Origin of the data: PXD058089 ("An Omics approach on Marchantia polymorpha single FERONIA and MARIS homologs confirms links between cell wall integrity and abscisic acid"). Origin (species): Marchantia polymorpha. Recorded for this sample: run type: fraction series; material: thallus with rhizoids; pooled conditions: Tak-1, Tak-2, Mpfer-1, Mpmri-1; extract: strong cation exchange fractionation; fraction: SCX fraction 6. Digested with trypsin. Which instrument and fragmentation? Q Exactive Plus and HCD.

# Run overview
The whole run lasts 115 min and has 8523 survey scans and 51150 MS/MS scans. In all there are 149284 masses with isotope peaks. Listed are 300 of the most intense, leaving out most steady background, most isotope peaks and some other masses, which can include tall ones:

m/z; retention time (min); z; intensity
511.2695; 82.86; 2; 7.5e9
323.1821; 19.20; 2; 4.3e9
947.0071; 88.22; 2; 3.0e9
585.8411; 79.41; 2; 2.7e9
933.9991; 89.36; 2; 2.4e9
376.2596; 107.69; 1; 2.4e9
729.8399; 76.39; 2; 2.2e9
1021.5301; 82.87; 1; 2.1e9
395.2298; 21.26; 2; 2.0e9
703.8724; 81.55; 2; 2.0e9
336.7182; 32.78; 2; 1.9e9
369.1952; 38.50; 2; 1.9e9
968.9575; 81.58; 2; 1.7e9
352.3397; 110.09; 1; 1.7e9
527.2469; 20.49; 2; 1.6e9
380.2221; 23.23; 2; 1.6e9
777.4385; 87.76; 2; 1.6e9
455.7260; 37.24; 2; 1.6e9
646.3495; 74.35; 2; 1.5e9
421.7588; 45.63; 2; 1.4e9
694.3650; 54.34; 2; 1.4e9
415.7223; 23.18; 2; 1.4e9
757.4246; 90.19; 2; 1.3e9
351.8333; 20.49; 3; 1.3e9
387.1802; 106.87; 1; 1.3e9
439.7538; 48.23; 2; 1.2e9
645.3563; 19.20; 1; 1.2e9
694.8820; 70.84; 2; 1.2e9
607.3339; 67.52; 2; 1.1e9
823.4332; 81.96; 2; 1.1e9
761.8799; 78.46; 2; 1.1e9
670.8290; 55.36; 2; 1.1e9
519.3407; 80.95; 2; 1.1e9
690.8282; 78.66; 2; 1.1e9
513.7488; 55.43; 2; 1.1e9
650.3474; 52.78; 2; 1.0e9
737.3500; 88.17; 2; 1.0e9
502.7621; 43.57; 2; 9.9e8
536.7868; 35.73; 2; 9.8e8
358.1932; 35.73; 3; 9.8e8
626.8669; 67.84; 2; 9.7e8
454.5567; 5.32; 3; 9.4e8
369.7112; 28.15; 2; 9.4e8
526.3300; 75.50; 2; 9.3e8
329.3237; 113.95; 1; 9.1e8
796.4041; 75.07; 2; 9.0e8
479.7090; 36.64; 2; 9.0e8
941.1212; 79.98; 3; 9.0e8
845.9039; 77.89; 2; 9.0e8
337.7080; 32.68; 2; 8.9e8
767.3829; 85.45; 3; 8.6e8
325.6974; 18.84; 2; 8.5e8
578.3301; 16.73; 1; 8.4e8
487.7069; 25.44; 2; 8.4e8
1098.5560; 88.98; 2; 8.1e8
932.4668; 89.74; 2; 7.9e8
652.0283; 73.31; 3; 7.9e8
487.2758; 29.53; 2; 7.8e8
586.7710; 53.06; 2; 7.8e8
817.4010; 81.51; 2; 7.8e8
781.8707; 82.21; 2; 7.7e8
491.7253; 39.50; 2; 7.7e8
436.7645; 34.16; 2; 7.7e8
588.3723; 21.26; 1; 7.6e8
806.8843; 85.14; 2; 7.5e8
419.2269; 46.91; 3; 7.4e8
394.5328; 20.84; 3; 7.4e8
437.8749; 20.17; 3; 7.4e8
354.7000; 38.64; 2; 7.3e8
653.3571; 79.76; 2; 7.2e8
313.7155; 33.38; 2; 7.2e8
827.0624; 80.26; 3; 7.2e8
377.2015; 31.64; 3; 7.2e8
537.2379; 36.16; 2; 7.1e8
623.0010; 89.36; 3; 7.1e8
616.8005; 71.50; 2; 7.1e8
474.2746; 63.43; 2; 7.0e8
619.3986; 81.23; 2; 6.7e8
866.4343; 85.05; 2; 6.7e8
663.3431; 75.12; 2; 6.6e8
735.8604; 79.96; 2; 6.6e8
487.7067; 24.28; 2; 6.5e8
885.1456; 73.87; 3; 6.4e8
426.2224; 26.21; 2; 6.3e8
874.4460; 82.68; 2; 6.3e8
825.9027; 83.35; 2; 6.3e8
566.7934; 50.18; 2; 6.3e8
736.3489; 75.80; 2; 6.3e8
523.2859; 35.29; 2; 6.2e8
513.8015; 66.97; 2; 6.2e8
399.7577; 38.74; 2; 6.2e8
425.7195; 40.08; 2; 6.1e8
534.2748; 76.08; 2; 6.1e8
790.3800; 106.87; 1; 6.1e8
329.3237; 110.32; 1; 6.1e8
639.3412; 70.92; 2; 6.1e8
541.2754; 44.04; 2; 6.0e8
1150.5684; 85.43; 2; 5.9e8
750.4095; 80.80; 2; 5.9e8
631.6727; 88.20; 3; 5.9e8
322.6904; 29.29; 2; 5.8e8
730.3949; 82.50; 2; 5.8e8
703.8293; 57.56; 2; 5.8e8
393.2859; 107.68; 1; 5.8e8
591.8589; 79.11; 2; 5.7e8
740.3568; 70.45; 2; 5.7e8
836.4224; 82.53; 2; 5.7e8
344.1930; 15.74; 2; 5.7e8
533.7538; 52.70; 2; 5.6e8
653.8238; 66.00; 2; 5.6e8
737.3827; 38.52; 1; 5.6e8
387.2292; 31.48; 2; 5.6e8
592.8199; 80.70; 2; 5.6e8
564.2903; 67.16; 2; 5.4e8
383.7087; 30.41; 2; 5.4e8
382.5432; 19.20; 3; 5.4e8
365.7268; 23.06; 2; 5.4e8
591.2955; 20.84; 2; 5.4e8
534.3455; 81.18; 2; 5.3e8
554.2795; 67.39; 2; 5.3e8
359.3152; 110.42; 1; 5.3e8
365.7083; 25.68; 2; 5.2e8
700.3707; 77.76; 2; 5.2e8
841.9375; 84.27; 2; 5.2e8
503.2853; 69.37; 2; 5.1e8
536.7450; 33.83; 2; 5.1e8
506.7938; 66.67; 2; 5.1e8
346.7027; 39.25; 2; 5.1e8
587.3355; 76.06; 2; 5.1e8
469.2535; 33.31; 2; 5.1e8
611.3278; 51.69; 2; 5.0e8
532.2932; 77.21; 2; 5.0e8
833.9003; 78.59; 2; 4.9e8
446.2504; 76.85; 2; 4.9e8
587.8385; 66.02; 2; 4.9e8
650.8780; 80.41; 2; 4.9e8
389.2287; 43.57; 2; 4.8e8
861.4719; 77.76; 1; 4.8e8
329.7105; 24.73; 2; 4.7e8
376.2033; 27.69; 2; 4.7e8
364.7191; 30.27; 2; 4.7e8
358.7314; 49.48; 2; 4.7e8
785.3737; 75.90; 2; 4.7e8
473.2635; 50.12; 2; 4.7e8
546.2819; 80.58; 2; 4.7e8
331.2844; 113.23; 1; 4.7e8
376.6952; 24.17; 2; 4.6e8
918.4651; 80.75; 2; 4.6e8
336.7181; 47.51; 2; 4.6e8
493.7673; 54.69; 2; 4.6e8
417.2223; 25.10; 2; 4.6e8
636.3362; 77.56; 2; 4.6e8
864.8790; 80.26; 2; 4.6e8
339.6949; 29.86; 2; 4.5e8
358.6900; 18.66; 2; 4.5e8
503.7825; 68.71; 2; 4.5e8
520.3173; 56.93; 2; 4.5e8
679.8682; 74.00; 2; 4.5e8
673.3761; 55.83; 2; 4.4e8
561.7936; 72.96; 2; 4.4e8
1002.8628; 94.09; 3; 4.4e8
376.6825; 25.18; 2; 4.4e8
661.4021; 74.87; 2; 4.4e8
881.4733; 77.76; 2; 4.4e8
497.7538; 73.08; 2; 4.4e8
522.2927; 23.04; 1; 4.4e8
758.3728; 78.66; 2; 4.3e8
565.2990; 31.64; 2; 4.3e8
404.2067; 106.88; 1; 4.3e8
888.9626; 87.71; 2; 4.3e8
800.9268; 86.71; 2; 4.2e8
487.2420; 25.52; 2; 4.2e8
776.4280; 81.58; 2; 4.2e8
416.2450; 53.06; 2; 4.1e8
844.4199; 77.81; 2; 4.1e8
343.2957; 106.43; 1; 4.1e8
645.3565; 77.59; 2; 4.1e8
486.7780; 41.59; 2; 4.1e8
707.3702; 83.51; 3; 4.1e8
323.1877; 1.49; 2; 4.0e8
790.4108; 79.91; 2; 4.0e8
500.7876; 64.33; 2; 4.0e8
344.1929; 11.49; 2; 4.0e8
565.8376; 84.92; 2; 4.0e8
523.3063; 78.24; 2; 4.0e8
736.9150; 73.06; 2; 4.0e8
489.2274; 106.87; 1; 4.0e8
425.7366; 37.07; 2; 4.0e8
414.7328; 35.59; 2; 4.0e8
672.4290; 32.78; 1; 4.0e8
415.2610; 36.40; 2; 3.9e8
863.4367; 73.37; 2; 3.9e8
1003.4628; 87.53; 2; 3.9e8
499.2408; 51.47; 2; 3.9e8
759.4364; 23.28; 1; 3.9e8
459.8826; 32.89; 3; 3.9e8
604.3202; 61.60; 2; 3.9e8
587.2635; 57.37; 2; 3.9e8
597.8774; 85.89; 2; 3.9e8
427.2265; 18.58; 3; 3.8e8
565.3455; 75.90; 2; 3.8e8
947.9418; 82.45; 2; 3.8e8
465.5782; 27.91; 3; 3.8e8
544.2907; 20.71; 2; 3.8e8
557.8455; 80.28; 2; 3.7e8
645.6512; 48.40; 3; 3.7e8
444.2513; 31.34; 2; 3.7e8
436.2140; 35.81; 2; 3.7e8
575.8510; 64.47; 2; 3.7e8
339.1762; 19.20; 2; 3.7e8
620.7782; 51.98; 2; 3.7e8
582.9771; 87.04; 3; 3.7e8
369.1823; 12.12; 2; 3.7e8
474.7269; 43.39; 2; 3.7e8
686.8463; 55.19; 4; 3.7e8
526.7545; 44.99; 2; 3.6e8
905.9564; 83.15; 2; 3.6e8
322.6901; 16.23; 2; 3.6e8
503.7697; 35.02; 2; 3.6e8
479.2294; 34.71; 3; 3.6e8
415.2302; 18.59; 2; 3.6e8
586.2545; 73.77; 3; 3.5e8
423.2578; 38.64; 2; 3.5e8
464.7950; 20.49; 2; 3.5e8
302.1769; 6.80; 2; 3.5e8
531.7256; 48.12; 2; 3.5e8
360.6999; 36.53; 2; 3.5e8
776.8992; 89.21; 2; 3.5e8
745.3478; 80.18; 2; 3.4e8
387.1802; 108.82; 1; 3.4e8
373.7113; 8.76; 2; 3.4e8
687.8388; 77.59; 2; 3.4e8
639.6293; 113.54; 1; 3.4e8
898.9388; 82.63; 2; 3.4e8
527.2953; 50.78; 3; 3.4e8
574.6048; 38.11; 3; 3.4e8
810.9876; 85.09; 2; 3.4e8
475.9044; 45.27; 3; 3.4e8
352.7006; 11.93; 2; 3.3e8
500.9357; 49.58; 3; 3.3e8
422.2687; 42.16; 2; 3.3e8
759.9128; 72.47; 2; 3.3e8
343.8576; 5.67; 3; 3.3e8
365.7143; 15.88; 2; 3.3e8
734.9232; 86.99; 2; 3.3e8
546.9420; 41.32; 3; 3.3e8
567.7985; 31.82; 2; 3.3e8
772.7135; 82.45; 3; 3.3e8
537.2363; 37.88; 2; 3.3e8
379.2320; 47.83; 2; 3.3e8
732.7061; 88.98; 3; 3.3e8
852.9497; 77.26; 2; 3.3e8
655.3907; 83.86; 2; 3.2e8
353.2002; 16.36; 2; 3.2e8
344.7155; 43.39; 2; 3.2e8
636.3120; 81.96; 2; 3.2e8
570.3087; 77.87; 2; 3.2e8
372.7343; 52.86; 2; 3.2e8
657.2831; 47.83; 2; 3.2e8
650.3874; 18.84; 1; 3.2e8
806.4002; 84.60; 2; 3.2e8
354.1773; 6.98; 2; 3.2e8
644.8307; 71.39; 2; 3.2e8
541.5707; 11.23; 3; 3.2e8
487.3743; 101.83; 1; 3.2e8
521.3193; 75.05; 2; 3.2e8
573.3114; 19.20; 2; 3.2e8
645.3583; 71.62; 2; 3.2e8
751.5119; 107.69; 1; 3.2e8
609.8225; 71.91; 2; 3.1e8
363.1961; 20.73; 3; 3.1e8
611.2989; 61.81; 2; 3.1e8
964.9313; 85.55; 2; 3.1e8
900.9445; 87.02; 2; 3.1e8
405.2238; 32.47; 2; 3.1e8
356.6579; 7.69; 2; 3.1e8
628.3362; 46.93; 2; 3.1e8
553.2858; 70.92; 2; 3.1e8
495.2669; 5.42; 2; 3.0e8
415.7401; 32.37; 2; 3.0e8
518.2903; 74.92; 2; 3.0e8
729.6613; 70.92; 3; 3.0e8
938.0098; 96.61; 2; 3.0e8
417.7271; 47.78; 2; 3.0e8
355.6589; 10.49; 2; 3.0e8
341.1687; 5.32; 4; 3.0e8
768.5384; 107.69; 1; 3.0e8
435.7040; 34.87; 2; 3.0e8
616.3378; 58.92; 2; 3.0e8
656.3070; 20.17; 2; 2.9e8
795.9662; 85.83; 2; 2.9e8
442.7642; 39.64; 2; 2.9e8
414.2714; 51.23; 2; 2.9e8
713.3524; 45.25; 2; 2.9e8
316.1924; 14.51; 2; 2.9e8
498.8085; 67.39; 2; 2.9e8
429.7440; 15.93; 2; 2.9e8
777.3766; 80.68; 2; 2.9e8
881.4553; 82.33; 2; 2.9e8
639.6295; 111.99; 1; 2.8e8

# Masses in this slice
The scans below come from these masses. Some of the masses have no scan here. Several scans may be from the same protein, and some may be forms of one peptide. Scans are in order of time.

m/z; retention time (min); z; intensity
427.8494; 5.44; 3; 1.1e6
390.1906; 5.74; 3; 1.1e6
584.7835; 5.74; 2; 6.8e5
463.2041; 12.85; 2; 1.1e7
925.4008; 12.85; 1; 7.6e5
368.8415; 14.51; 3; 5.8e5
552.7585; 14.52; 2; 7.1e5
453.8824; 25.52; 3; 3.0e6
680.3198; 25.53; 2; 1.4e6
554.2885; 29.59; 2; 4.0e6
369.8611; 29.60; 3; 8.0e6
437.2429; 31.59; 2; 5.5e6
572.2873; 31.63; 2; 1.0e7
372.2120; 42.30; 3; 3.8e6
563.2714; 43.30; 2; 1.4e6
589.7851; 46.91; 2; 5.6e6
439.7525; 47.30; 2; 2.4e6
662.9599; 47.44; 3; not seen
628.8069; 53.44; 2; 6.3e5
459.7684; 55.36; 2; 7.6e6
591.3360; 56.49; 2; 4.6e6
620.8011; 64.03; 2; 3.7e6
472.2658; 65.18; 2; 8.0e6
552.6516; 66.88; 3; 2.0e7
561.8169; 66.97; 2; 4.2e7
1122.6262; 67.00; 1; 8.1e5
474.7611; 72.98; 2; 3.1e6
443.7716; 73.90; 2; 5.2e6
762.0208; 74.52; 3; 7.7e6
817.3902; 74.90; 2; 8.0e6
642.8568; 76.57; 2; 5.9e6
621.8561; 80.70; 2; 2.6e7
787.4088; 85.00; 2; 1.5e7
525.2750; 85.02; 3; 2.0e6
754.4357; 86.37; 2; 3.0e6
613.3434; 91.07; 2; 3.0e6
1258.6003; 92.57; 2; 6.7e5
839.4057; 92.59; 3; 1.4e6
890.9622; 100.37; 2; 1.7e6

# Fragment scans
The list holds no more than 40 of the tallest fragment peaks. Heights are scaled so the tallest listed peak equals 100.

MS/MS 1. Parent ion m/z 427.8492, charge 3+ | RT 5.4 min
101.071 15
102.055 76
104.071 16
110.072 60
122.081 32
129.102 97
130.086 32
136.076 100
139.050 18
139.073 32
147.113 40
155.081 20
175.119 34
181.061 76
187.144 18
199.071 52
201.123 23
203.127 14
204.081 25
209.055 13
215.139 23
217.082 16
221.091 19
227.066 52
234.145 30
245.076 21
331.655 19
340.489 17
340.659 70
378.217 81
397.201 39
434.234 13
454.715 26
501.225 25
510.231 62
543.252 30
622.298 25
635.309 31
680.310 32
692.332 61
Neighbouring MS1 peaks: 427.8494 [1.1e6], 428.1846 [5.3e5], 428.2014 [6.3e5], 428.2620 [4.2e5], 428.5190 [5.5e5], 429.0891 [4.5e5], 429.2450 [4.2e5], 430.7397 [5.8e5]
Fragment ions: 102.055 a1; 110.072 H immonium; 129.102 y1-H2O; 130.086 y1-NH3; 147.113 y1; 217.082 a2; 227.066 b2-H2O; 234.145 y2; 245.076 b2; 331.655 y6-H2O^2+; 340.659 y6^2+; 397.201 y7^2+; 454.715 y8^2+; 510.231 y9-H2O^2+; 543.252 y5; 680.310 y6
Candidate: EDEDIHDGHSK - very high
Protein: Rhodanese domain-containing protein (AXG93_2053s1050, A0A176VR13)

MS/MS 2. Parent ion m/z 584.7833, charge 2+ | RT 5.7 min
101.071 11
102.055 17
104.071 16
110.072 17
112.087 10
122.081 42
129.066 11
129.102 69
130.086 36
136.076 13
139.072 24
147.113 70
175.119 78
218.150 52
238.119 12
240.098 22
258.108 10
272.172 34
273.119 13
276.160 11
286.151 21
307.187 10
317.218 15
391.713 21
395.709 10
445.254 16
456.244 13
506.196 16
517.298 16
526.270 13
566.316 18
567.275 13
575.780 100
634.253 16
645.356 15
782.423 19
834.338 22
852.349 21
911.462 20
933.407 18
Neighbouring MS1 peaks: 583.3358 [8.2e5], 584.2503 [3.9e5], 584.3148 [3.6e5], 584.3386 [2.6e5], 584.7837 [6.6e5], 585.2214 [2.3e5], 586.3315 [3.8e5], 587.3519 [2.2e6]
Fragment ions: 101.071 Q immonium; 102.055 a1; 110.072 H immonium; 129.102 y1-H2O; 130.086 y1-NH3; 147.113 y1; 218.150 y2; 240.098 b2-H2O; 258.108 b2; 317.218 y3; 391.713 y7^2+; 506.196 b4-H2O; 517.298 y5; 575.780 precursor-H2O^2+; 634.253 b5-H2O; 645.356 y6; 782.423 y7; 834.338 b7-H2O; 852.349 b7; 911.462 y8; 933.407 b8-H2O
Candidate: EQEHQAEVAK - very high
Protein: tRNA (guanine(26)-N(2))-dimethyltransferase (Mp_1g00640, A0AAF6AK08)

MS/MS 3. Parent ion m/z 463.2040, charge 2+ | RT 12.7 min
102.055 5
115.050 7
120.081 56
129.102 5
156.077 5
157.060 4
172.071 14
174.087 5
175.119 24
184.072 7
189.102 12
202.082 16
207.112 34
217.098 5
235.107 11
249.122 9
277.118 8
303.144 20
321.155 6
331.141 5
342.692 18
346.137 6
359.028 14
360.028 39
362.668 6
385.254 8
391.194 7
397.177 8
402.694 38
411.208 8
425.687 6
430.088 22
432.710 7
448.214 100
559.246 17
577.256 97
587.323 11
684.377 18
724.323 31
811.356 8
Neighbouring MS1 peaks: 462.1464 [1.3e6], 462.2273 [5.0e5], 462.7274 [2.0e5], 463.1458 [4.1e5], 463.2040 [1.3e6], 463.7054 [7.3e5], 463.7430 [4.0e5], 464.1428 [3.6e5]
Fragment ions: 102.055 E immonium; 115.050 b2; 120.081 F immonium; 174.087 a3; 175.119 y1; 184.072 b3-H2O; 202.082 b3; 207.112 int. SF-CO; 217.098 int. SF-H2O; 235.107 int. SF; 249.122 int. FE-CO; 277.118 int. FE; 331.141 b4-H2O; 362.668 y6^2+; 391.194 y3; 397.177 y7-H2O^2+; 425.687 y8-H2O^2+; 448.214 y4; 559.246 y5-H2O; 577.256 y5; 724.323 y6; 811.356 y7
Candidate: GGSFEGSER - very high
Protein: peptidylprolyl isomerase (AXG93_2899s1200, A0A176VCR8)

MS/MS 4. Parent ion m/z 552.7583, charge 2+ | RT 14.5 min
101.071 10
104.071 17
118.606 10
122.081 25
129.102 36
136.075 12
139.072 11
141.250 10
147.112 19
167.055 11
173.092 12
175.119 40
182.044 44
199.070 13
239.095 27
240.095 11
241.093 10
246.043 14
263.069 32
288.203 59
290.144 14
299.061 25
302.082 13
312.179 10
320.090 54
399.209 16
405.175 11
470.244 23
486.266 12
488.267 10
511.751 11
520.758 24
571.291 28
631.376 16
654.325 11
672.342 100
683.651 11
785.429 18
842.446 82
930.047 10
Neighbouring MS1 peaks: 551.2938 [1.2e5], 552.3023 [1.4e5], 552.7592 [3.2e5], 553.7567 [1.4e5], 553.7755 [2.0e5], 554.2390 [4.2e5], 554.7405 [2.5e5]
Fragment ions: 173.092 int. TA; 175.119 y1; 199.070 b2-CH4SO; 263.069 b2; 302.082 b3-H2O; 312.179 y2; 320.090 b3; 399.209 y3; 470.244 y4; 520.758 precursor-CH4SO^2+; 571.291 y5; 654.325 y6-H2O; 672.342 y6; 785.429 y7; 842.446 y8
Candidate: DM[Oxidation]GLTTASHR - very high
Protein: (S)-2-hydroxy-acid oxidase (AXG93_1129s1060, A0A176W112)

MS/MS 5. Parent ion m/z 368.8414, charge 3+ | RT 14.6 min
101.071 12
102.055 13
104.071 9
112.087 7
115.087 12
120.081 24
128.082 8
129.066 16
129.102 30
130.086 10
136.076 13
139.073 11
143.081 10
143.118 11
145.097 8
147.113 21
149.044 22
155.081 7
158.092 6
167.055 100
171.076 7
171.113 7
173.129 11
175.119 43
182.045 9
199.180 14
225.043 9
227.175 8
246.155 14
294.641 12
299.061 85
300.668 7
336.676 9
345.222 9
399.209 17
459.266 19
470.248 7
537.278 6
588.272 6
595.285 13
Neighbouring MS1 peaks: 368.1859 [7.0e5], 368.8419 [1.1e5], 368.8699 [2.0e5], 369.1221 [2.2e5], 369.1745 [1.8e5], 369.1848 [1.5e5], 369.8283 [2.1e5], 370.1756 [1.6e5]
Same neutral mass as scan 4, in a different charge state and at about the same time. Recurring here: scan 4's y1, y3 and y4.
Fragment ions: 112.087 R-NH3 immonium; 158.092 y1-NH3; 175.119 y1; 336.676 y6^2+; 399.209 y3; 470.248 y4
Candidate: DM[Oxidation]GLTTASHR - high
Protein: (S)-2-hydroxy-acid oxidase (AXG93_1129s1060, A0A176W112)

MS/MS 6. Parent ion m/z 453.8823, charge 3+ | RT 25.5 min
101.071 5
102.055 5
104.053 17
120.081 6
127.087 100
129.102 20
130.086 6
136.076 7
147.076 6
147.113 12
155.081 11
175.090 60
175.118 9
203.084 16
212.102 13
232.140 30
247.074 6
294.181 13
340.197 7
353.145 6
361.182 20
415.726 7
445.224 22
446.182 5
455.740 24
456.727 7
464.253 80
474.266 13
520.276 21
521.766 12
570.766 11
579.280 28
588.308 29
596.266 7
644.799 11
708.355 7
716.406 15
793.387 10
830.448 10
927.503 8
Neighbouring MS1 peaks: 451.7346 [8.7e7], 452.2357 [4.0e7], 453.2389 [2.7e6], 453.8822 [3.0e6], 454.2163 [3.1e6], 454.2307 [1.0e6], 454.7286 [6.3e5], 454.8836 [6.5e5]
Fragment ions: 102.055 E immonium; 104.053 M immonium; 175.090 a2; 175.118 y1; 203.084 b2; 212.102 int. PN; 232.140 y2; 247.074 int. MD; 340.197 int. PNK; 361.182 y3; 415.726 y7^2+; 455.740 y8-NH3^2+; 464.253 y8^2+; 474.266 y4; 521.766 y9^2+; 570.766 y10-NH3^2+; 579.280 y10^2+; 588.308 y5; 644.799 y11^2+; 716.406 y6; 830.448 y7; 927.503 y8
Candidate: AMDDPNKNIEGR - very high
Protein: RRM domain-containing protein (AXG93_673s1040, A0A176WIH5)

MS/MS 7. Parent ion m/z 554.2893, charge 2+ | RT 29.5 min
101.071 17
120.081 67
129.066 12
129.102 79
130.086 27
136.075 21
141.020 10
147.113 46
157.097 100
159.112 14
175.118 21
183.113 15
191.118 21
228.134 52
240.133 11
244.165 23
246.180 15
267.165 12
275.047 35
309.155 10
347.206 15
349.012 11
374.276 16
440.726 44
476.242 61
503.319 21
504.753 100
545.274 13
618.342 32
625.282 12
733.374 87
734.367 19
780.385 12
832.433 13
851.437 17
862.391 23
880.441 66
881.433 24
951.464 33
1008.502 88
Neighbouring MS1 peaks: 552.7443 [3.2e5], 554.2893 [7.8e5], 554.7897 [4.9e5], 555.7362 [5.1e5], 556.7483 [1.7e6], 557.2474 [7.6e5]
Fragment ions: 101.071 int. GA-CO; 120.081 F immonium; 129.066 int. GA; 129.102 a2; 130.086 y1-NH3; 147.113 y1; 157.097 b2; 228.134 b3; 246.180 y2; 374.276 y3; 440.726 y7^2+; 476.242 y8^2+; 503.319 y4; 504.753 y9^2+; 618.342 y5; 733.374 y6; 862.391 b8; 880.441 y7; 1008.502 y9
Candidate: VGAFDDEKVK - very high
Protein: Phosphoadenosine phosphosulphate reductase domain-containing protein (AXG93_93s1480, A0A176WSC7)

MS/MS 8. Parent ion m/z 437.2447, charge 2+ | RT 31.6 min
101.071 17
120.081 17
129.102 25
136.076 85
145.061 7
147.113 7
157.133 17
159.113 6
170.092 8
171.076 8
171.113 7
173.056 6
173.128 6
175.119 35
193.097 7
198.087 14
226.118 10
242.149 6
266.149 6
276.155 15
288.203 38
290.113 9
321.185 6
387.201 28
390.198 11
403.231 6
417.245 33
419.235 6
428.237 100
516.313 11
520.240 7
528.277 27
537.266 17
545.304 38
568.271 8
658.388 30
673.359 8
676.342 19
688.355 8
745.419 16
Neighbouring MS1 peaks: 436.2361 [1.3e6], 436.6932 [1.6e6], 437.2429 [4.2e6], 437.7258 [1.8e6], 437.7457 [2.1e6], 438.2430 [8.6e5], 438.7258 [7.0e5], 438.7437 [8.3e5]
Fragment ions: 101.071 Q immonium; 175.119 y1; 288.203 y2; 417.245 y3; 428.237 precursor-H2O^2+; 528.277 y4-NH3; 545.304 y4; 568.271 b5-H2O
Candidate: KEAQELR - low; or LAGSGAELR - very low
The evidence is split between these peptides.

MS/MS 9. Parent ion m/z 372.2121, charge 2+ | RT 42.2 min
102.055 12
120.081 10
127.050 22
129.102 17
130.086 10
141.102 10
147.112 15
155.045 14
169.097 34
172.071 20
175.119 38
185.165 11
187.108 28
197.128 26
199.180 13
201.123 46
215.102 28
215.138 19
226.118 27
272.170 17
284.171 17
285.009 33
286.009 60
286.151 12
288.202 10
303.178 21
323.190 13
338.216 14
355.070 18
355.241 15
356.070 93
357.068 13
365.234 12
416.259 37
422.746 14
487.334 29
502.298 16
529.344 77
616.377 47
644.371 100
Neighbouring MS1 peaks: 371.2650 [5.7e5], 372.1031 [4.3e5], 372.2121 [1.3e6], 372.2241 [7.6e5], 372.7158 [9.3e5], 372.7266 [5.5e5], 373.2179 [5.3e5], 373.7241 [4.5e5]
Fragment ions: -
Candidate: no reliable match

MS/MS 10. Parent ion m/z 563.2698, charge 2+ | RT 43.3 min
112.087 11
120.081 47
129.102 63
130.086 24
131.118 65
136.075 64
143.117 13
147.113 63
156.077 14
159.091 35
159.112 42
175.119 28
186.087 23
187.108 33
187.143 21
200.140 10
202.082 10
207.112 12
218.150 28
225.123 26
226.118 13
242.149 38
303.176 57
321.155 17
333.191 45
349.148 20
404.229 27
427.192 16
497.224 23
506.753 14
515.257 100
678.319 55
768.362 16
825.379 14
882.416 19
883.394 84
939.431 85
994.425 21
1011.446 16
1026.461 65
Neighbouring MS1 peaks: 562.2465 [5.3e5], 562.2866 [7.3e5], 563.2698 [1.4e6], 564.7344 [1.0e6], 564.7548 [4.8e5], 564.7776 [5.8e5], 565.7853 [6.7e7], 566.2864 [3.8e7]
Fragment ions: 112.087 R-NH3 immonium; 120.081 F immonium; 136.075 Y immonium; 159.112 a2; 175.119 y1; 187.108 b2; 202.082 int. SGG; 226.118 b3-H2O; 303.176 y3; 349.148 int. SGGF; 515.257 y5; 678.319 y6; 825.379 y7; 882.416 y8; 939.431 y9; 1026.461 y10
Candidate: VSGGFYPDGAR - very high
Protein: Desiccation-related protein PCC13-62 (Mp_6g16310, A0AAF6BSN2)

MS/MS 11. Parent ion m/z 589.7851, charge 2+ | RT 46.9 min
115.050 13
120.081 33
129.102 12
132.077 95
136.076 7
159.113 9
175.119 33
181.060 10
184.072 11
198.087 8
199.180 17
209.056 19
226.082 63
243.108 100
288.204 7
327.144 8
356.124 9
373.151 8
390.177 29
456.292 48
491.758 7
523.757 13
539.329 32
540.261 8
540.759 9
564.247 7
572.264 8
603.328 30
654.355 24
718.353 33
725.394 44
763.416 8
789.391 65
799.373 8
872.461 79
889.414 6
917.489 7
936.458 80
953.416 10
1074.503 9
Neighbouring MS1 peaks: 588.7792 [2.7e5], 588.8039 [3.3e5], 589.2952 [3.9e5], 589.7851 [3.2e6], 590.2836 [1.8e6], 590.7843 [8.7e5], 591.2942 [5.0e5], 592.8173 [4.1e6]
Fragment ions: 120.081 F immonium; 175.119 y1; 226.082 b2-NH3; 243.108 b2; 288.204 y2; 373.151 b3-NH3; 390.177 b3; 456.292 y4; 523.757 y9-H2O^2+; 539.329 y5-CH4SO; 603.328 y5; 654.355 y6-CH4SO; 718.353 y6; 725.394 y7-CH4SO; 789.391 y7; 872.461 y8-CH4SO; 936.458 y8
Candidate: NQFADM[Oxidation]PALR - very high
Protein: peptidylprolyl isomerase (AXG93_2899s1200, A0A176VCR8)

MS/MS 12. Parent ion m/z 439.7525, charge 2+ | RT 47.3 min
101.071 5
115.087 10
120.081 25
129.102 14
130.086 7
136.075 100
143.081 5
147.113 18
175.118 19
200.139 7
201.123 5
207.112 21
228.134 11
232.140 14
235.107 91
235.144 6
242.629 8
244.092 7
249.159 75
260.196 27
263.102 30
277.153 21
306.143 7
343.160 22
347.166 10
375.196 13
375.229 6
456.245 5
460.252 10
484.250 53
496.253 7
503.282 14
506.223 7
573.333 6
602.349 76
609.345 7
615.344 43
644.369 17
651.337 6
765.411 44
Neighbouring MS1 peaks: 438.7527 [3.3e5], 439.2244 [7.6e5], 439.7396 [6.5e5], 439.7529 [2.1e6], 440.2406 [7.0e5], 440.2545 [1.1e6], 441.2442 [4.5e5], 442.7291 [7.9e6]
Fragment ions: 101.071 Q immonium; 129.102 y1-H2O; 130.086 y1-NH3; 136.075 Y immonium; 147.113 y1; 200.139 int. VQ-CO; 228.134 int. VQ; 244.092 int. QD; 249.159 a2; 260.196 y2; 277.153 b2; 343.160 int. VQD; 456.245 int. VQDL; 503.282 y4; 506.223 int. YVQD; 602.349 y5; 765.411 y6
Candidate: LYVQDLK - high; or IYNVELK - very low
The evidence is split between these peptides.
Protein: tRNA-dihydrouridine(16/17) synthase [NAD(P)(+)] (AXG93_3415s1300, A0A176WED4)

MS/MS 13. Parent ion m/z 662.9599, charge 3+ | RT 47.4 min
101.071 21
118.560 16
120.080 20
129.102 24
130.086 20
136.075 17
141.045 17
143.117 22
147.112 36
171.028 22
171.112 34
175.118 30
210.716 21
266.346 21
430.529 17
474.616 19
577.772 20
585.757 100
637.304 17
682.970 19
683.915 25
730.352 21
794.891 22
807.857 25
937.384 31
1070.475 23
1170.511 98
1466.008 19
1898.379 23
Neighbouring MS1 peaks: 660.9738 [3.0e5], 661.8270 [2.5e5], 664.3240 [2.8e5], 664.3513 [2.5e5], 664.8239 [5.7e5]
Fragment ions: 101.071 Q immonium; 143.117 a2; 171.112 b2; 175.118 y1; 585.757 y9^2+; 807.857 y13^2+; 937.384 y16^2+; 1170.511 y9
Candidate: LGDSDTEVPHQC[Carbamidomethyl]QDMVR - high
Protein: Acid phosphatase (AXG93_17s1000, A0A176VI57)

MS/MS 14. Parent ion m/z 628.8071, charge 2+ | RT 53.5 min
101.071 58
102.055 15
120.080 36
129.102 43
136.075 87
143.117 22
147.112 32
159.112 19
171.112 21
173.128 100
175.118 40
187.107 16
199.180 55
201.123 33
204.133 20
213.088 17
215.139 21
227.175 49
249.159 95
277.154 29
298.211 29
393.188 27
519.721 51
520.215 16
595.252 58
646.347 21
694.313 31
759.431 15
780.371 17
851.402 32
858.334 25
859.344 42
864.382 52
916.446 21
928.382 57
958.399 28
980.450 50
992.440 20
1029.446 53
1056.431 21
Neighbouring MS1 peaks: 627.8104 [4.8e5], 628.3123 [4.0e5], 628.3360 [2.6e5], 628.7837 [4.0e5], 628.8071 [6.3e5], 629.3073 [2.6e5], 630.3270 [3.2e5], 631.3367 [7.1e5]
Fragment ions: 101.071 Q immonium; 102.055 E immonium; 129.102 y1-H2O; 136.075 Y immonium; 147.112 y1; 187.107 y2-NH3; 204.133 y2; 249.159 a2; 277.154 b2; 780.371 y7; 851.402 y8; 916.446 y9-CH4SO; 980.450 y9
Candidate: LYEAMQM[Oxidation]GLGK - low; or LYEAM[Oxidation]QMGLGK - low
Too few site-determining ions to place the modification firmly.
Protein: Pescadillo homolog (AXG93_138s1080, A0A176VMK7)

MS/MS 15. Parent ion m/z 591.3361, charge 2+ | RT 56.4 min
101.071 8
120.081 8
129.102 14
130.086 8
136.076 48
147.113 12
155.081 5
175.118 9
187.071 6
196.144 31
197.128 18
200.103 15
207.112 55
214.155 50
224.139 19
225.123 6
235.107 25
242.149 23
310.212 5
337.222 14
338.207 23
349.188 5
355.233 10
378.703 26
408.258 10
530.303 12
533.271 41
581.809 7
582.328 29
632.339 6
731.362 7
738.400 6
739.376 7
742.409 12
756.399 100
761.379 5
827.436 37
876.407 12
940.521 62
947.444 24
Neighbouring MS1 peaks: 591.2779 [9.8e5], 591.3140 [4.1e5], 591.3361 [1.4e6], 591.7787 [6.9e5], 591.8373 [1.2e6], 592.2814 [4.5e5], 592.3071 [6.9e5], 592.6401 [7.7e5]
Fragment ions: -
Candidate: not identified

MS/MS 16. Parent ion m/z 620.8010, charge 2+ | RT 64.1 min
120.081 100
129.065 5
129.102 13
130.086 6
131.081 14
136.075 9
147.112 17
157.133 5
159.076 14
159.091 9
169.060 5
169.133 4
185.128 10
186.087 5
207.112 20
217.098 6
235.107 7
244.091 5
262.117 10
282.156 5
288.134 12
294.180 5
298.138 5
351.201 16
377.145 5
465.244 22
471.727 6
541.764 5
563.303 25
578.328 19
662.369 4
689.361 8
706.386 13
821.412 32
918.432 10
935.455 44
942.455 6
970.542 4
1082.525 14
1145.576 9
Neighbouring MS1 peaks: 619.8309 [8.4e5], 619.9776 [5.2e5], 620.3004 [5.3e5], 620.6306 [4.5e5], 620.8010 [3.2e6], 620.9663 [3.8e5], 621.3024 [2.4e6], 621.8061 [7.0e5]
Fragment ions: 120.081 F immonium; 129.102 y1-H2O; 130.086 y1-NH3; 131.081 a2; 147.112 y1; 159.076 b2; 207.112 int. SF-CO; 217.098 int. SF-H2O; 235.107 int. SF; 244.091 int. DQ; 262.117 int. FN; 288.134 b3-H2O; 294.180 y2; 351.201 y3; 377.145 int. FND; 465.244 y4; 541.764 y9^2+; 578.328 y5; 689.361 y6-NH3; 706.386 y6; 821.412 y7; 918.432 y8-NH3; 935.455 y8; 1082.525 y9
Candidate: ASFNDQLNGFK - very high
Protein: Peroxidase (AXG93_1847s1520, A0A176VGG8)

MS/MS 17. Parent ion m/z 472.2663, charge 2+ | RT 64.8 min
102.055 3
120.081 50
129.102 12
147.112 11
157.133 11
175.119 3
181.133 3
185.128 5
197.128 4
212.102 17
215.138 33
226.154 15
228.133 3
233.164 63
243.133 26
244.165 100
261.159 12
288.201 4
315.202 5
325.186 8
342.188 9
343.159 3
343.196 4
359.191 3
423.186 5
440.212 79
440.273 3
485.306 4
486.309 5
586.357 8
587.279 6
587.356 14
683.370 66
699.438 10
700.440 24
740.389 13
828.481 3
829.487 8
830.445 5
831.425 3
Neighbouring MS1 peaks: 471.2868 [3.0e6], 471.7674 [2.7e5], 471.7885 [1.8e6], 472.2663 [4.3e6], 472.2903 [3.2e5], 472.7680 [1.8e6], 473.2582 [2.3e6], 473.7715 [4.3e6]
Fragment ions: 120.081 F immonium; 129.102 y1-H2O; 147.112 y1; 212.102 int. PN; 226.154 y2-H2O; 228.133 int. NL; 233.164 a2; 244.165 y2; 261.159 b2; 325.186 int. PNL; 342.188 y6^2+; 343.159 int. NLD; 359.191 y3; 440.212 int. PNLD; 683.370 y6; 830.445 y7
Candidate: IFPNLDPK - high
Protein: Peroxidase (AXG93_1847s1520, A0A176VGG8)
Further peaks fit a co-eluting peptide: LEITGLAPK [z=2] - 243.133 b2; 315.202 y3; 485.306 y5; 586.357 y6; 699.438 y7; 828.481 y8

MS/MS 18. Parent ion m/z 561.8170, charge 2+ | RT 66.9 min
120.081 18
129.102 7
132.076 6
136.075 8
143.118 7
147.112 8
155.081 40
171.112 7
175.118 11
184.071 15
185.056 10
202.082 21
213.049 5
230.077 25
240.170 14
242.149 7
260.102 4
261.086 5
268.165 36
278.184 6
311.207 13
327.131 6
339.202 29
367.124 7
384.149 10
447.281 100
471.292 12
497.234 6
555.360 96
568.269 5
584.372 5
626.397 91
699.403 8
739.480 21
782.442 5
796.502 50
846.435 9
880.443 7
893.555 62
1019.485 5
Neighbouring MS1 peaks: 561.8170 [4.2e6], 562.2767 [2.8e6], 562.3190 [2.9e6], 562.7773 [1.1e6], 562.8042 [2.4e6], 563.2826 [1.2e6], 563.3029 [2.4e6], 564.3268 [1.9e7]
Fragment ions: 143.118 int. GI-CO; 155.081 int. PG; 171.112 int. GI; 175.118 y1; 202.082 a2; 213.049 b2-NH3; 230.077 b2; 242.149 int. GIA; 268.165 int. PGI; 278.184 y5^2+; 327.131 b3; 339.202 int. PGIA; 367.124 b4-NH3; 384.149 b4; 447.281 y9^2+; 497.234 b5; 555.360 y5; 568.269 b6; 626.397 y6; 739.480 y7; 796.502 y8; 893.555 y9
Candidate: NDPGIAPGLLR - very high
Protein: Peroxidase (AXG93_1847s1520, A0A176VGG8)

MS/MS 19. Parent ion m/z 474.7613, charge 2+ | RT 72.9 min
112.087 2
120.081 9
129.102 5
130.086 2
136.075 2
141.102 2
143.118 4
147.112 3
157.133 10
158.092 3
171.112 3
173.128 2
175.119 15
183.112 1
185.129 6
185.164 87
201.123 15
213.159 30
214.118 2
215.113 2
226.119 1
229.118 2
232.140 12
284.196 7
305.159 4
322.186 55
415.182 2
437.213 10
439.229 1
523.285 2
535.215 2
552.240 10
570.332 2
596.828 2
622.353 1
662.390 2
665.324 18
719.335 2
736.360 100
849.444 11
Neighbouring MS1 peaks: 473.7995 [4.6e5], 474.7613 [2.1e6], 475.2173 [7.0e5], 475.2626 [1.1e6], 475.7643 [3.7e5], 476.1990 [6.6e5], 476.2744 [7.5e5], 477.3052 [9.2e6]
Fragment ions: 112.087 R-NH3 immonium; 120.081 F immonium; 157.133 int. IA-CO; 158.092 y1-NH3; 175.119 y1; 185.129 int. IA; 185.164 a2; 201.123 int. LD-CO; 213.159 b2; 229.118 int. LD; 284.196 b3; 305.159 y2-NH3; 322.186 y2; 415.182 int. ALDD; 437.213 y3; 535.215 y4-NH3; 552.240 y4; 665.324 y5; 719.335 y6-NH3; 736.360 y6; 849.444 y7
Candidate: VIALDDFR - very high
Protein: (S)-2-hydroxy-acid oxidase (AXG93_1129s1060, A0A176W112)

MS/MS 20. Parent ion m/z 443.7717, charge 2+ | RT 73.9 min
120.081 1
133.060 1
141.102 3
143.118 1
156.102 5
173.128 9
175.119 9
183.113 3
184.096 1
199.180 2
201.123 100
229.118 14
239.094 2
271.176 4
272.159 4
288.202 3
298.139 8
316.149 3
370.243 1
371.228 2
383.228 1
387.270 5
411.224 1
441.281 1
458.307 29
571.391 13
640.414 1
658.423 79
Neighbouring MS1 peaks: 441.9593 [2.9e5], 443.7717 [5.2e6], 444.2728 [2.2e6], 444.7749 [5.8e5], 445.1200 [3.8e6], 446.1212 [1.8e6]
Fragment ions: 175.119 y1; 201.123 a2; 229.118 b2; 271.176 y2-NH3; 272.159 int. SIA; 288.202 y2; 298.139 b3-H2O; 316.149 b3; 370.243 y3-NH3; 371.228 int. SIAV; 387.270 y3; 411.224 b4-H2O; 441.281 y4-NH3; 458.307 y4; 571.391 y5; 640.414 y6-H2O; 658.423 y6
Candidate: DISIAVIR - very high
Protein: tRNA (guanine(26)-N(2))-dimethyltransferase (Mp_1g00640, A0AAF6AK08)

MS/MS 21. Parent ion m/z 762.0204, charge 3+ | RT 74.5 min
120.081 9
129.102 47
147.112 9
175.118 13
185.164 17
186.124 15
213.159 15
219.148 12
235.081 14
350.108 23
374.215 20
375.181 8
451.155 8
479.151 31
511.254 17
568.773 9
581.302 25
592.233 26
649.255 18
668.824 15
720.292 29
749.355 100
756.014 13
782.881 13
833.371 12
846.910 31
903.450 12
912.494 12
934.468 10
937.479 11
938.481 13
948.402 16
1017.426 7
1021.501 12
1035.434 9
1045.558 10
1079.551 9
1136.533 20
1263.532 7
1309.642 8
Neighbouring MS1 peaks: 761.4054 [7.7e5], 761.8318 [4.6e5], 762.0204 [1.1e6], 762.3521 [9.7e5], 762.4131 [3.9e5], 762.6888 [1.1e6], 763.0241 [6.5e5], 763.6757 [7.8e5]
Fragment ions: 120.081 F immonium; 175.118 y1; 219.148 a2; 568.773 b10^2+; 720.292 y7; 756.014 precursor-H2O^3+; 782.881 b14^2+; 833.371 y16^2+; 1017.426 y10-H2O; 1035.434 y10; 1136.533 b10
Candidate: VFEKDEAVSMLESVDSNGDGR - low; or QMGQFQQQGRDESGLAATM[Oxidation]GK - very low
The evidence is split between these peptides.
Protein: EF-hand domain-containing protein (AXG93_1129s1100, A0A176W2G6), if the peptide is right

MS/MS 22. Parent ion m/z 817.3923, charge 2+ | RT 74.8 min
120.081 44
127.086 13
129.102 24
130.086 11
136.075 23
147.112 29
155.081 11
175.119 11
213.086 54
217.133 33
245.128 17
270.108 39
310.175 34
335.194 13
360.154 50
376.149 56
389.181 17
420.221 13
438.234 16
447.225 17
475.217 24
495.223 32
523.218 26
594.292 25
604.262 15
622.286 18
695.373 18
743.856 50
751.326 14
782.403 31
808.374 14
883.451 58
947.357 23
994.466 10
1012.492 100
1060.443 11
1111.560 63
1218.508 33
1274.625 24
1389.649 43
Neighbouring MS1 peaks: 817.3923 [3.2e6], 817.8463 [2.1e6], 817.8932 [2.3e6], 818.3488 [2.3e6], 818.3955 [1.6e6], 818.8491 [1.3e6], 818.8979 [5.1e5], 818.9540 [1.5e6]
Fragment ions: 120.081 F immonium; 129.102 y1-H2O; 130.086 y1-NH3; 136.075 Y immonium; 147.112 y1; 213.086 int. PD; 217.133 a2; 245.128 b2; 310.175 y2; 360.154 b3; 376.149 int. PDY; 420.221 y3-H2O; 438.234 y3; 475.217 int. PDYV; 495.223 a4; 523.218 b4; 594.292 a5; 604.262 int. PDYVE; 622.286 b5; 695.373 y6; 743.856 y13^2+; 751.326 b6; 782.403 y7; 883.451 y8; 1012.492 y9; 1111.560 y10; 1274.625 y11; 1389.649 y12
Candidate: FPDYVETSSGLQYK - very high
Protein: peptidylprolyl isomerase (AXG93_2899s1200, A0A176VCR8)

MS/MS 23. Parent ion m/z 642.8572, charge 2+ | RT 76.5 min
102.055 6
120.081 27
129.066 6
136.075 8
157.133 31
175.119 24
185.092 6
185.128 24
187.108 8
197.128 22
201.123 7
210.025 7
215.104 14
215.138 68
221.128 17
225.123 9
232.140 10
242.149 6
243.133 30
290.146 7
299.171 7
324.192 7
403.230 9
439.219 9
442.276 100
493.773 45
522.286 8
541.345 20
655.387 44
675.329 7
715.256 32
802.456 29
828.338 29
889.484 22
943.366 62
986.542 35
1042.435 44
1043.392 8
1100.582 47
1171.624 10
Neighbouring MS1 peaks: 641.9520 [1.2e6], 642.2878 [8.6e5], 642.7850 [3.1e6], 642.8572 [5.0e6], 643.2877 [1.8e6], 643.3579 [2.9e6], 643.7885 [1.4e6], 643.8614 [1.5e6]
Fragment ions: 120.081 F immonium; 129.066 int. AG; 157.133 a2; 175.119 y1; 185.092 int. PS; 185.128 b2; 197.128 int. VP; 232.140 y2; 242.149 b3; 299.171 b4; 442.276 y4; 493.773 y9^2+; 522.286 y10^2+; 541.345 y5; 655.387 y6; 802.456 y7; 889.484 y8; 986.542 y9; 1100.582 y11; 1171.624 y12
Candidate: LAGGPSFNVPLGR - very high
Protein: Peroxidase (AXG93_1847s1520, A0A176VGG8)

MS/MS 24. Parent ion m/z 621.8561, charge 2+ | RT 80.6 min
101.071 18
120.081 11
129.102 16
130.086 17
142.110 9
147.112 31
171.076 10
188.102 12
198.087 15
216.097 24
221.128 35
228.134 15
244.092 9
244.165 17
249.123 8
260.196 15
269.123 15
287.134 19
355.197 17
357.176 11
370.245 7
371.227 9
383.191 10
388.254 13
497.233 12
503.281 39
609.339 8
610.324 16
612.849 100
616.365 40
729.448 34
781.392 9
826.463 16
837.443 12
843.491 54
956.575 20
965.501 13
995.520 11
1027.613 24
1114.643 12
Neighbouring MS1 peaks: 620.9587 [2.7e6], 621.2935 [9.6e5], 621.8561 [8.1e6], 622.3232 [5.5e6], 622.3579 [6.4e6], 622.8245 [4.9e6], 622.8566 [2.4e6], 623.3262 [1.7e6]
Fragment ions: 101.071 a1; 129.102 y1-H2O; 130.086 y1-NH3; 147.112 y1; 188.102 a2; 198.087 b2-H2O; 216.097 b2; 228.134 int. LN; 244.092 int. DQ; 260.196 y2; 269.123 b3-H2O; 287.134 b3; 357.176 int. IDQ; 370.245 y3-H2O; 371.227 y3-NH3; 383.191 b4-NH3; 388.254 y3; 497.233 b5-NH3; 503.281 y4; 609.339 b6-H2O; 612.849 precursor-H2O^2+; 616.365 y5; 729.448 y6; 826.463 y7-NH3; 837.443 b8-H2O; 843.491 y7; 956.575 y8; 965.501 b9-H2O; 1027.613 y9; 1114.643 y10
Candidate: QSALNLIDQIK - very high
Protein: Peroxidase (AXG93_1847s1520, A0A176VGG8)

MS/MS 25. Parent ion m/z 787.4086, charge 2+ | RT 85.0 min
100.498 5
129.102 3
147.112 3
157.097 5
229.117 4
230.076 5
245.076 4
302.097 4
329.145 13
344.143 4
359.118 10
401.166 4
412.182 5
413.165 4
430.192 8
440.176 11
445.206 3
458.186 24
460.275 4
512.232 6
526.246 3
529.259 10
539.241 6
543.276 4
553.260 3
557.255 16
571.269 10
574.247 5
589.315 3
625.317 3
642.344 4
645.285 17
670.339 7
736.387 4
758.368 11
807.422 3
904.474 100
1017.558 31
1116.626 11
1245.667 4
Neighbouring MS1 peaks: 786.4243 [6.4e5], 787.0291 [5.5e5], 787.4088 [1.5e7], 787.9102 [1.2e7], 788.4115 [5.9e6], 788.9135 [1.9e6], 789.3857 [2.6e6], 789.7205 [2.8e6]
Fragment ions: 129.102 a2; 147.112 y1; 157.097 b2; 229.117 int. EV; 230.076 int. GGD; 245.076 int. DE; 302.097 int. GDE; 329.145 b4; 344.143 int. DEV; 359.118 int. GGDE; 401.166 int. GDEV; 430.192 a5; 440.176 b5-H2O; 445.206 int. PAFE; 458.186 b5; 460.275 y4; 529.259 a6; 539.241 b6-H2O; 557.255 b6; 574.247 int. PAFEE; 589.315 y5; 642.344 a7; 645.285 int. PAFEEA; 670.339 b7; 736.387 y6; 807.422 y7; 904.474 y8; 1017.558 y9; 1116.626 y10; 1245.667 y11
Candidate: VGGDEVIPAFEEAIK - very high
Protein: peptidylprolyl isomerase (AXG93_2899s1200, A0A176VCR8)

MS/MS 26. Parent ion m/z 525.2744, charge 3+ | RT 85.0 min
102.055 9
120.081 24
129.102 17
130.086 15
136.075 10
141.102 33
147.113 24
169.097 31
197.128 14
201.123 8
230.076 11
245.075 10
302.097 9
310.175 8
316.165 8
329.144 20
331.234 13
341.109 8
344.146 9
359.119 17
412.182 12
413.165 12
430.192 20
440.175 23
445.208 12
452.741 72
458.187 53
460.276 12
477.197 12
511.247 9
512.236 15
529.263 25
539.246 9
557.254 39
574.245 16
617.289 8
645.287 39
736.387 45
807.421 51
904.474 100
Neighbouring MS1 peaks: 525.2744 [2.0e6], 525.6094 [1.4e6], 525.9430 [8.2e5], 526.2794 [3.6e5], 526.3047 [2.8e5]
Same neutral mass as scan 25, in a different charge state and at about the same time. The peaks in common include that scan's b4, b5, b6, y1, y4, y6, y7 and y8.
Fragment ions: 102.055 E immonium; 120.081 F immonium; 129.102 a2; 130.086 y1-NH3; 141.102 int. PA-CO; 147.113 y1; 169.097 int. PA; 230.076 int. GGD; 245.075 int. DE; 302.097 int. GDE; 316.165 int. PAF; 329.144 b4; 331.234 y3; 344.146 int. DEV; 359.119 int. GGDE; 430.192 a5; 440.175 b5-H2O; 445.208 int. PAFE; 452.741 y8^2+; 458.187 b5; 460.276 y4; 477.197 int. AFEE; 529.263 a6; 539.246 b6-H2O; 557.254 b6; 574.245 int. PAFEE; 645.287 int. PAFEEA; 736.387 y6; 807.421 y7; 904.474 y8
Candidate: VGGDEVIPAFEEAIK - very high
Protein: peptidylprolyl isomerase (AXG93_2899s1200, A0A176VCR8)

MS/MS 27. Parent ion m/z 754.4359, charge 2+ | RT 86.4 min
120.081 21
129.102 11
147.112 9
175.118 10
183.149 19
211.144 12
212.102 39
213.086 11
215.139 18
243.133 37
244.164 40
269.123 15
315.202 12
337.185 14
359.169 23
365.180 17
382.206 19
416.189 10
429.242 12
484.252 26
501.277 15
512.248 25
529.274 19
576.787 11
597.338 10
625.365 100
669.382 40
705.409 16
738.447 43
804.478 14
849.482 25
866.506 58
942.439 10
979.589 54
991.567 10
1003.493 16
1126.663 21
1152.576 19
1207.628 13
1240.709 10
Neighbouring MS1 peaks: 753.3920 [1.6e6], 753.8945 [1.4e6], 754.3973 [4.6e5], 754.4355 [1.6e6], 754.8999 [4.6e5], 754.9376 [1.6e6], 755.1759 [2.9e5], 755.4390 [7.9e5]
Fragment ions: 120.081 F immonium; 129.102 y1-H2O; 147.112 y1; 183.149 int. LP-CO; 211.144 int. LP; 212.102 int. PN; 244.164 y2; 269.123 int. GPN; 315.202 y3; 359.169 int. PNF; 365.180 b4-NH3; 382.206 b4; 416.189 int. GPNF; 429.242 y4; 501.277 a5; 512.248 b5-NH3; 529.274 b5; 625.365 y6; 669.382 y12^2+; 738.447 y7; 849.482 y8-NH3; 866.506 y8; 979.589 y9; 1126.663 y10; 1240.709 y11
Candidate: LGPNFLQLPVNAPK - very high
Protein: Catalase (AXG93_1162s1230, A0A176WQ60)

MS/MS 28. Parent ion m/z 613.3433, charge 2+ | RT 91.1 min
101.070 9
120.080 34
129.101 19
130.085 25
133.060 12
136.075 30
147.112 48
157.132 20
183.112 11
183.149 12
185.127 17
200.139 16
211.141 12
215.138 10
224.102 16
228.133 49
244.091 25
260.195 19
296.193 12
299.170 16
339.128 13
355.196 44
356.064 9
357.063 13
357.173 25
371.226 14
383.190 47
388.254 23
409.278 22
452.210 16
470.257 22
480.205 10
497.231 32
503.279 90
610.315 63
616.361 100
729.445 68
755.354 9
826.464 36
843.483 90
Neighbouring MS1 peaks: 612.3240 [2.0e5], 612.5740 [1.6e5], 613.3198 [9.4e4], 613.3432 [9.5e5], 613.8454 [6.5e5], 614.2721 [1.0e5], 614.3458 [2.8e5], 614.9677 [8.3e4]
Relative to scan 24, the neutral mass is about 17.03 Da lighter. Shared peaks include scan 24's y1, y2, y3, y4, y5, y6 and y7.
Fragment ions: 101.070 Q immonium; 129.101 y1-H2O; 130.085 y1-NH3; 147.112 y1; 157.132 int. AL-CO; 185.127 int. AL; 200.139 int. LN-CO; 228.133 int. LN; 244.091 int. DQ; 260.195 y2; 299.170 int. ALN; 355.196 a4; 357.173 int. IDQ; 371.226 y3-NH3; 383.190 b4; 388.254 y3; 470.257 int. LIDQ; 480.205 b5-NH3; 497.231 b5; 503.279 y4; 610.315 b6; 616.361 y5; 729.445 y6; 826.464 y7-NH3; 843.483 y7
Candidate: [Gln->pyro-Glu]-QSALNLIDQIK - very high
Protein: Peroxidase (AXG93_1847s1520, A0A176VGG8)

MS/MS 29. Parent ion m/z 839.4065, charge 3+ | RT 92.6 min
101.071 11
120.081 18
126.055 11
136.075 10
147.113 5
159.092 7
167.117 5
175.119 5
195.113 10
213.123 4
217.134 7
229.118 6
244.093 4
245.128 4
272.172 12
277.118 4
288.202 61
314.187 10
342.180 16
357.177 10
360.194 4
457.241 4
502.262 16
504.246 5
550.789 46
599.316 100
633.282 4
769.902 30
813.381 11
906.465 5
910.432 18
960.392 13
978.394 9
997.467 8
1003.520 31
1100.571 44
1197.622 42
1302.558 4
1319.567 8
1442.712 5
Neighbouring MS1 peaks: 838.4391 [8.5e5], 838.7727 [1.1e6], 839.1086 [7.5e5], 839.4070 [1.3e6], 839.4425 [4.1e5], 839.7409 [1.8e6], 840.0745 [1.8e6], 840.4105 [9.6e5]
Fragment ions: 101.071 Q immonium; 120.081 F immonium; 167.117 int. PP-CO; 175.119 y1; 195.113 int. PP; 217.134 int. PF-CO; 229.118 b2; 244.093 int. DQ; 245.128 int. PF; 277.118 int. FE; 288.202 y2; 342.180 int. PPF; 357.177 b3; 502.262 y8^2+; 504.246 b4; 550.789 y9^2+; 599.316 y10^2+; 633.282 b5; 769.902 y13^2+; 906.465 y7; 960.392 b8-H2O; 978.394 b8; 1003.520 y8; 1100.571 y9; 1197.622 y10; 1302.558 b11-NH3; 1319.567 b11
Candidate: LDQFEEESPPFPPPFQVEDLR - very high
Protein: Protein kinase domain-containing protein (AXG93_2121s1240, A0A176WBA4)

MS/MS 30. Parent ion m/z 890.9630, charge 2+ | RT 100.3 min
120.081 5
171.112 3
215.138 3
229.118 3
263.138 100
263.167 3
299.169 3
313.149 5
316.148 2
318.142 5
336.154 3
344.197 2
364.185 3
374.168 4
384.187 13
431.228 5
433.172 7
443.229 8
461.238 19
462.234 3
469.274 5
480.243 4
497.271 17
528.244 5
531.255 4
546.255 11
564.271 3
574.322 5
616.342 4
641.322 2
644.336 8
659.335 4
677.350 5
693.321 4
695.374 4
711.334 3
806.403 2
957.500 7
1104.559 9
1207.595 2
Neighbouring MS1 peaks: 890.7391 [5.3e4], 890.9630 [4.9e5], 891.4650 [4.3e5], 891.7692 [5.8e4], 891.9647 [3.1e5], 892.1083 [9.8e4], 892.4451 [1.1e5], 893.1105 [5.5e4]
Fragment ions: 120.081 F immonium; 215.138 int. TI; 229.118 b2; 263.138 y2; 299.169 int. NAL; 313.149 int. PTN; 316.148 b3; 318.142 int. SFT-H2O; 336.154 int. SFT; 364.185 y3; 384.187 int. PTNA; 443.229 y4-H2O; 461.238 y4; 497.271 int. PTNAL; 546.255 b5-H2O; 564.271 b5; 574.322 y5; 659.335 b6-H2O; 677.350 b6; 806.403 b7-H2O; 957.500 y9; 1104.559 y10; 1207.595 b11
Candidate: LDSFTIFPTNALPTPF - very high
Protein: Peroxidase (AXG93_1847s1520, A0A176VGG8)

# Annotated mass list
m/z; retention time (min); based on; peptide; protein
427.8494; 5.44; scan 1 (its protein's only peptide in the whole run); EDEDIHDGHSK; Rhodanese domain-containing protein (A0A176VR13) (rests on one peptide)
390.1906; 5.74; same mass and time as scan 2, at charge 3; EQEHQAEVAK; tRNA (guanine(26)-N(2))-dimethyltransferase (A0AAF6AK08)
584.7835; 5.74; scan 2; EQEHQAEVAK; tRNA (guanine(26)-N(2))-dimethyltransferase (A0AAF6AK08)
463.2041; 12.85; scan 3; GGSFEGSER; peptidylprolyl isomerase (A0A176VCR8)
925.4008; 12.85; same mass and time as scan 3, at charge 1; GGSFEGSER; peptidylprolyl isomerase (A0A176VCR8)
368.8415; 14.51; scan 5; DM[Oxidation]GLTTASHR; (S)-2-hydroxy-acid oxidase (A0A176W112)
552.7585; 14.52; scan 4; DM[Oxidation]GLTTASHR; (S)-2-hydroxy-acid oxidase (A0A176W112)
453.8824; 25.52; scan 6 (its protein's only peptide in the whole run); AMDDPNKNIEGR; RRM domain-containing protein (A0A176WIH5) (rests on one peptide)
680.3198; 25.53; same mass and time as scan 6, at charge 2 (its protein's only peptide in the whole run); AMDDPNKNIEGR; RRM domain-containing protein (A0A176WIH5) (rests on one peptide)
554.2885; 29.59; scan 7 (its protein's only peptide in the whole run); VGAFDDEKVK; Phosphoadenosine phosphosulphate reductase domain-containing protein (A0A176WSC7) (rests on one peptide)
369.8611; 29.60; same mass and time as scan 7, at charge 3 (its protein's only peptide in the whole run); VGAFDDEKVK; Phosphoadenosine phosphosulphate reductase domain-containing protein (A0A176WSC7) (rests on one peptide)
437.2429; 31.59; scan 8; KEAQELR (uncertain); -
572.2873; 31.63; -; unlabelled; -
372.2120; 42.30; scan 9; unlabelled; -
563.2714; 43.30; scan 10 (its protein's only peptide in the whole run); VSGGFYPDGAR; Desiccation-related protein PCC13-62 (A0AAF6BSN2) (rests on one peptide)
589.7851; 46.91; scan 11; NQFADM[Oxidation]PALR; peptidylprolyl isomerase (A0A176VCR8)
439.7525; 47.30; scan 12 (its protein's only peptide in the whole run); LYVQDLK; tRNA-dihydrouridine(16/17) synthase [NAD(P)(+)] (A0A176WED4) (rests on one peptide)
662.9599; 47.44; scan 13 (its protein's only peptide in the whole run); LGDSDTEVPHQC[Carbamidomethyl]QDMVR; Acid phosphatase (A0A176VI57) (rests on one peptide)
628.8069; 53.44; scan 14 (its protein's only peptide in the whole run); LYEAMQM[Oxidation]GLGK (site uncertain); Pescadillo homolog (A0A176VMK7) (rests on one peptide)
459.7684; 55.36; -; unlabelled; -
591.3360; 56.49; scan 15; unlabelled; -
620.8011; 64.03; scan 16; ASFNDQLNGFK; Peroxidase (A0A176VGG8)
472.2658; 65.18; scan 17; IFPNLDPK; Peroxidase (A0A176VGG8)
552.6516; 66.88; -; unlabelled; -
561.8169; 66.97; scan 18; NDPGIAPGLLR; Peroxidase (A0A176VGG8)
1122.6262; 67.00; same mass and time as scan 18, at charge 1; NDPGIAPGLLR; Peroxidase (A0A176VGG8)
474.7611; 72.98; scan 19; VIALDDFR; (S)-2-hydroxy-acid oxidase (A0A176W112)
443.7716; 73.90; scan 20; DISIAVIR; tRNA (guanine(26)-N(2))-dimethyltransferase (A0AAF6AK08)
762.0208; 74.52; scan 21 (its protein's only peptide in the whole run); VFEKDEAVSMLESVDSNGDGR (uncertain); EF-hand domain-containing protein (A0A176W2G6), if the peptide is right (rests on one peptide)
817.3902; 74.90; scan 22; FPDYVETSSGLQYK; peptidylprolyl isomerase (A0A176VCR8)
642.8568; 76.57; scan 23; LAGGPSFNVPLGR; Peroxidase (A0A176VGG8)
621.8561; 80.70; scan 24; QSALNLIDQIK; Peroxidase (A0A176VGG8)
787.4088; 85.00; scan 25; VGGDEVIPAFEEAIK; peptidylprolyl isomerase (A0A176VCR8)
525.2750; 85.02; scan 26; VGGDEVIPAFEEAIK; peptidylprolyl isomerase (A0A176VCR8)
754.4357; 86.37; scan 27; LGPNFLQLPVNAPK; Catalase (A0A176WQ60)
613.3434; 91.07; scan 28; [Gln->pyro-Glu]-QSALNLIDQIK; Peroxidase (A0A176VGG8)
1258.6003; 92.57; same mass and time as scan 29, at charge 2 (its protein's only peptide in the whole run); LDQFEEESPPFPPPFQVEDLR; Protein kinase domain-containing protein (A0A176WBA4) (rests on one peptide)
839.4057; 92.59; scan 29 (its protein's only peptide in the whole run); LDQFEEESPPFPPPFQVEDLR; Protein kinase domain-containing protein (A0A176WBA4) (rests on one peptide)
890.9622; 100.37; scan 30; LDSFTIFPTNALPTPF; Peroxidase (A0A176VGG8)

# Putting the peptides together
- Scans 2 and 20: 2 peptides of tRNA (guanine(26)-N(2))-dimethyltransferase (Mp_1g00640, A0AAF6AK08). These scans cover residues 144-151 and 158-167 of its 686 residues.
- Scans 3, 11, 22, 25 and 26: 4 peptides of peptidylprolyl isomerase (AXG93_2899s1200, A0A176VCR8). These scans cover residues 138-147, 158-171, 211-219 and 226-240 of its 306 residues.
- Scans 4, 5 and 19: 2 peptides of (S)-2-hydroxy-acid oxidase (AXG93_1129s1060, A0A176W112). These scans cover residues 102-109 and 118-127 of its 559 residues.
- Scans 16, 17, 18, 23, 24, 28 and 30: 6 peptides of Peroxidase (AXG93_1847s1520, A0A176VGG8). These scans cover residues 83-93, 128-138, 165-204 and 235-242 of its 361 residues.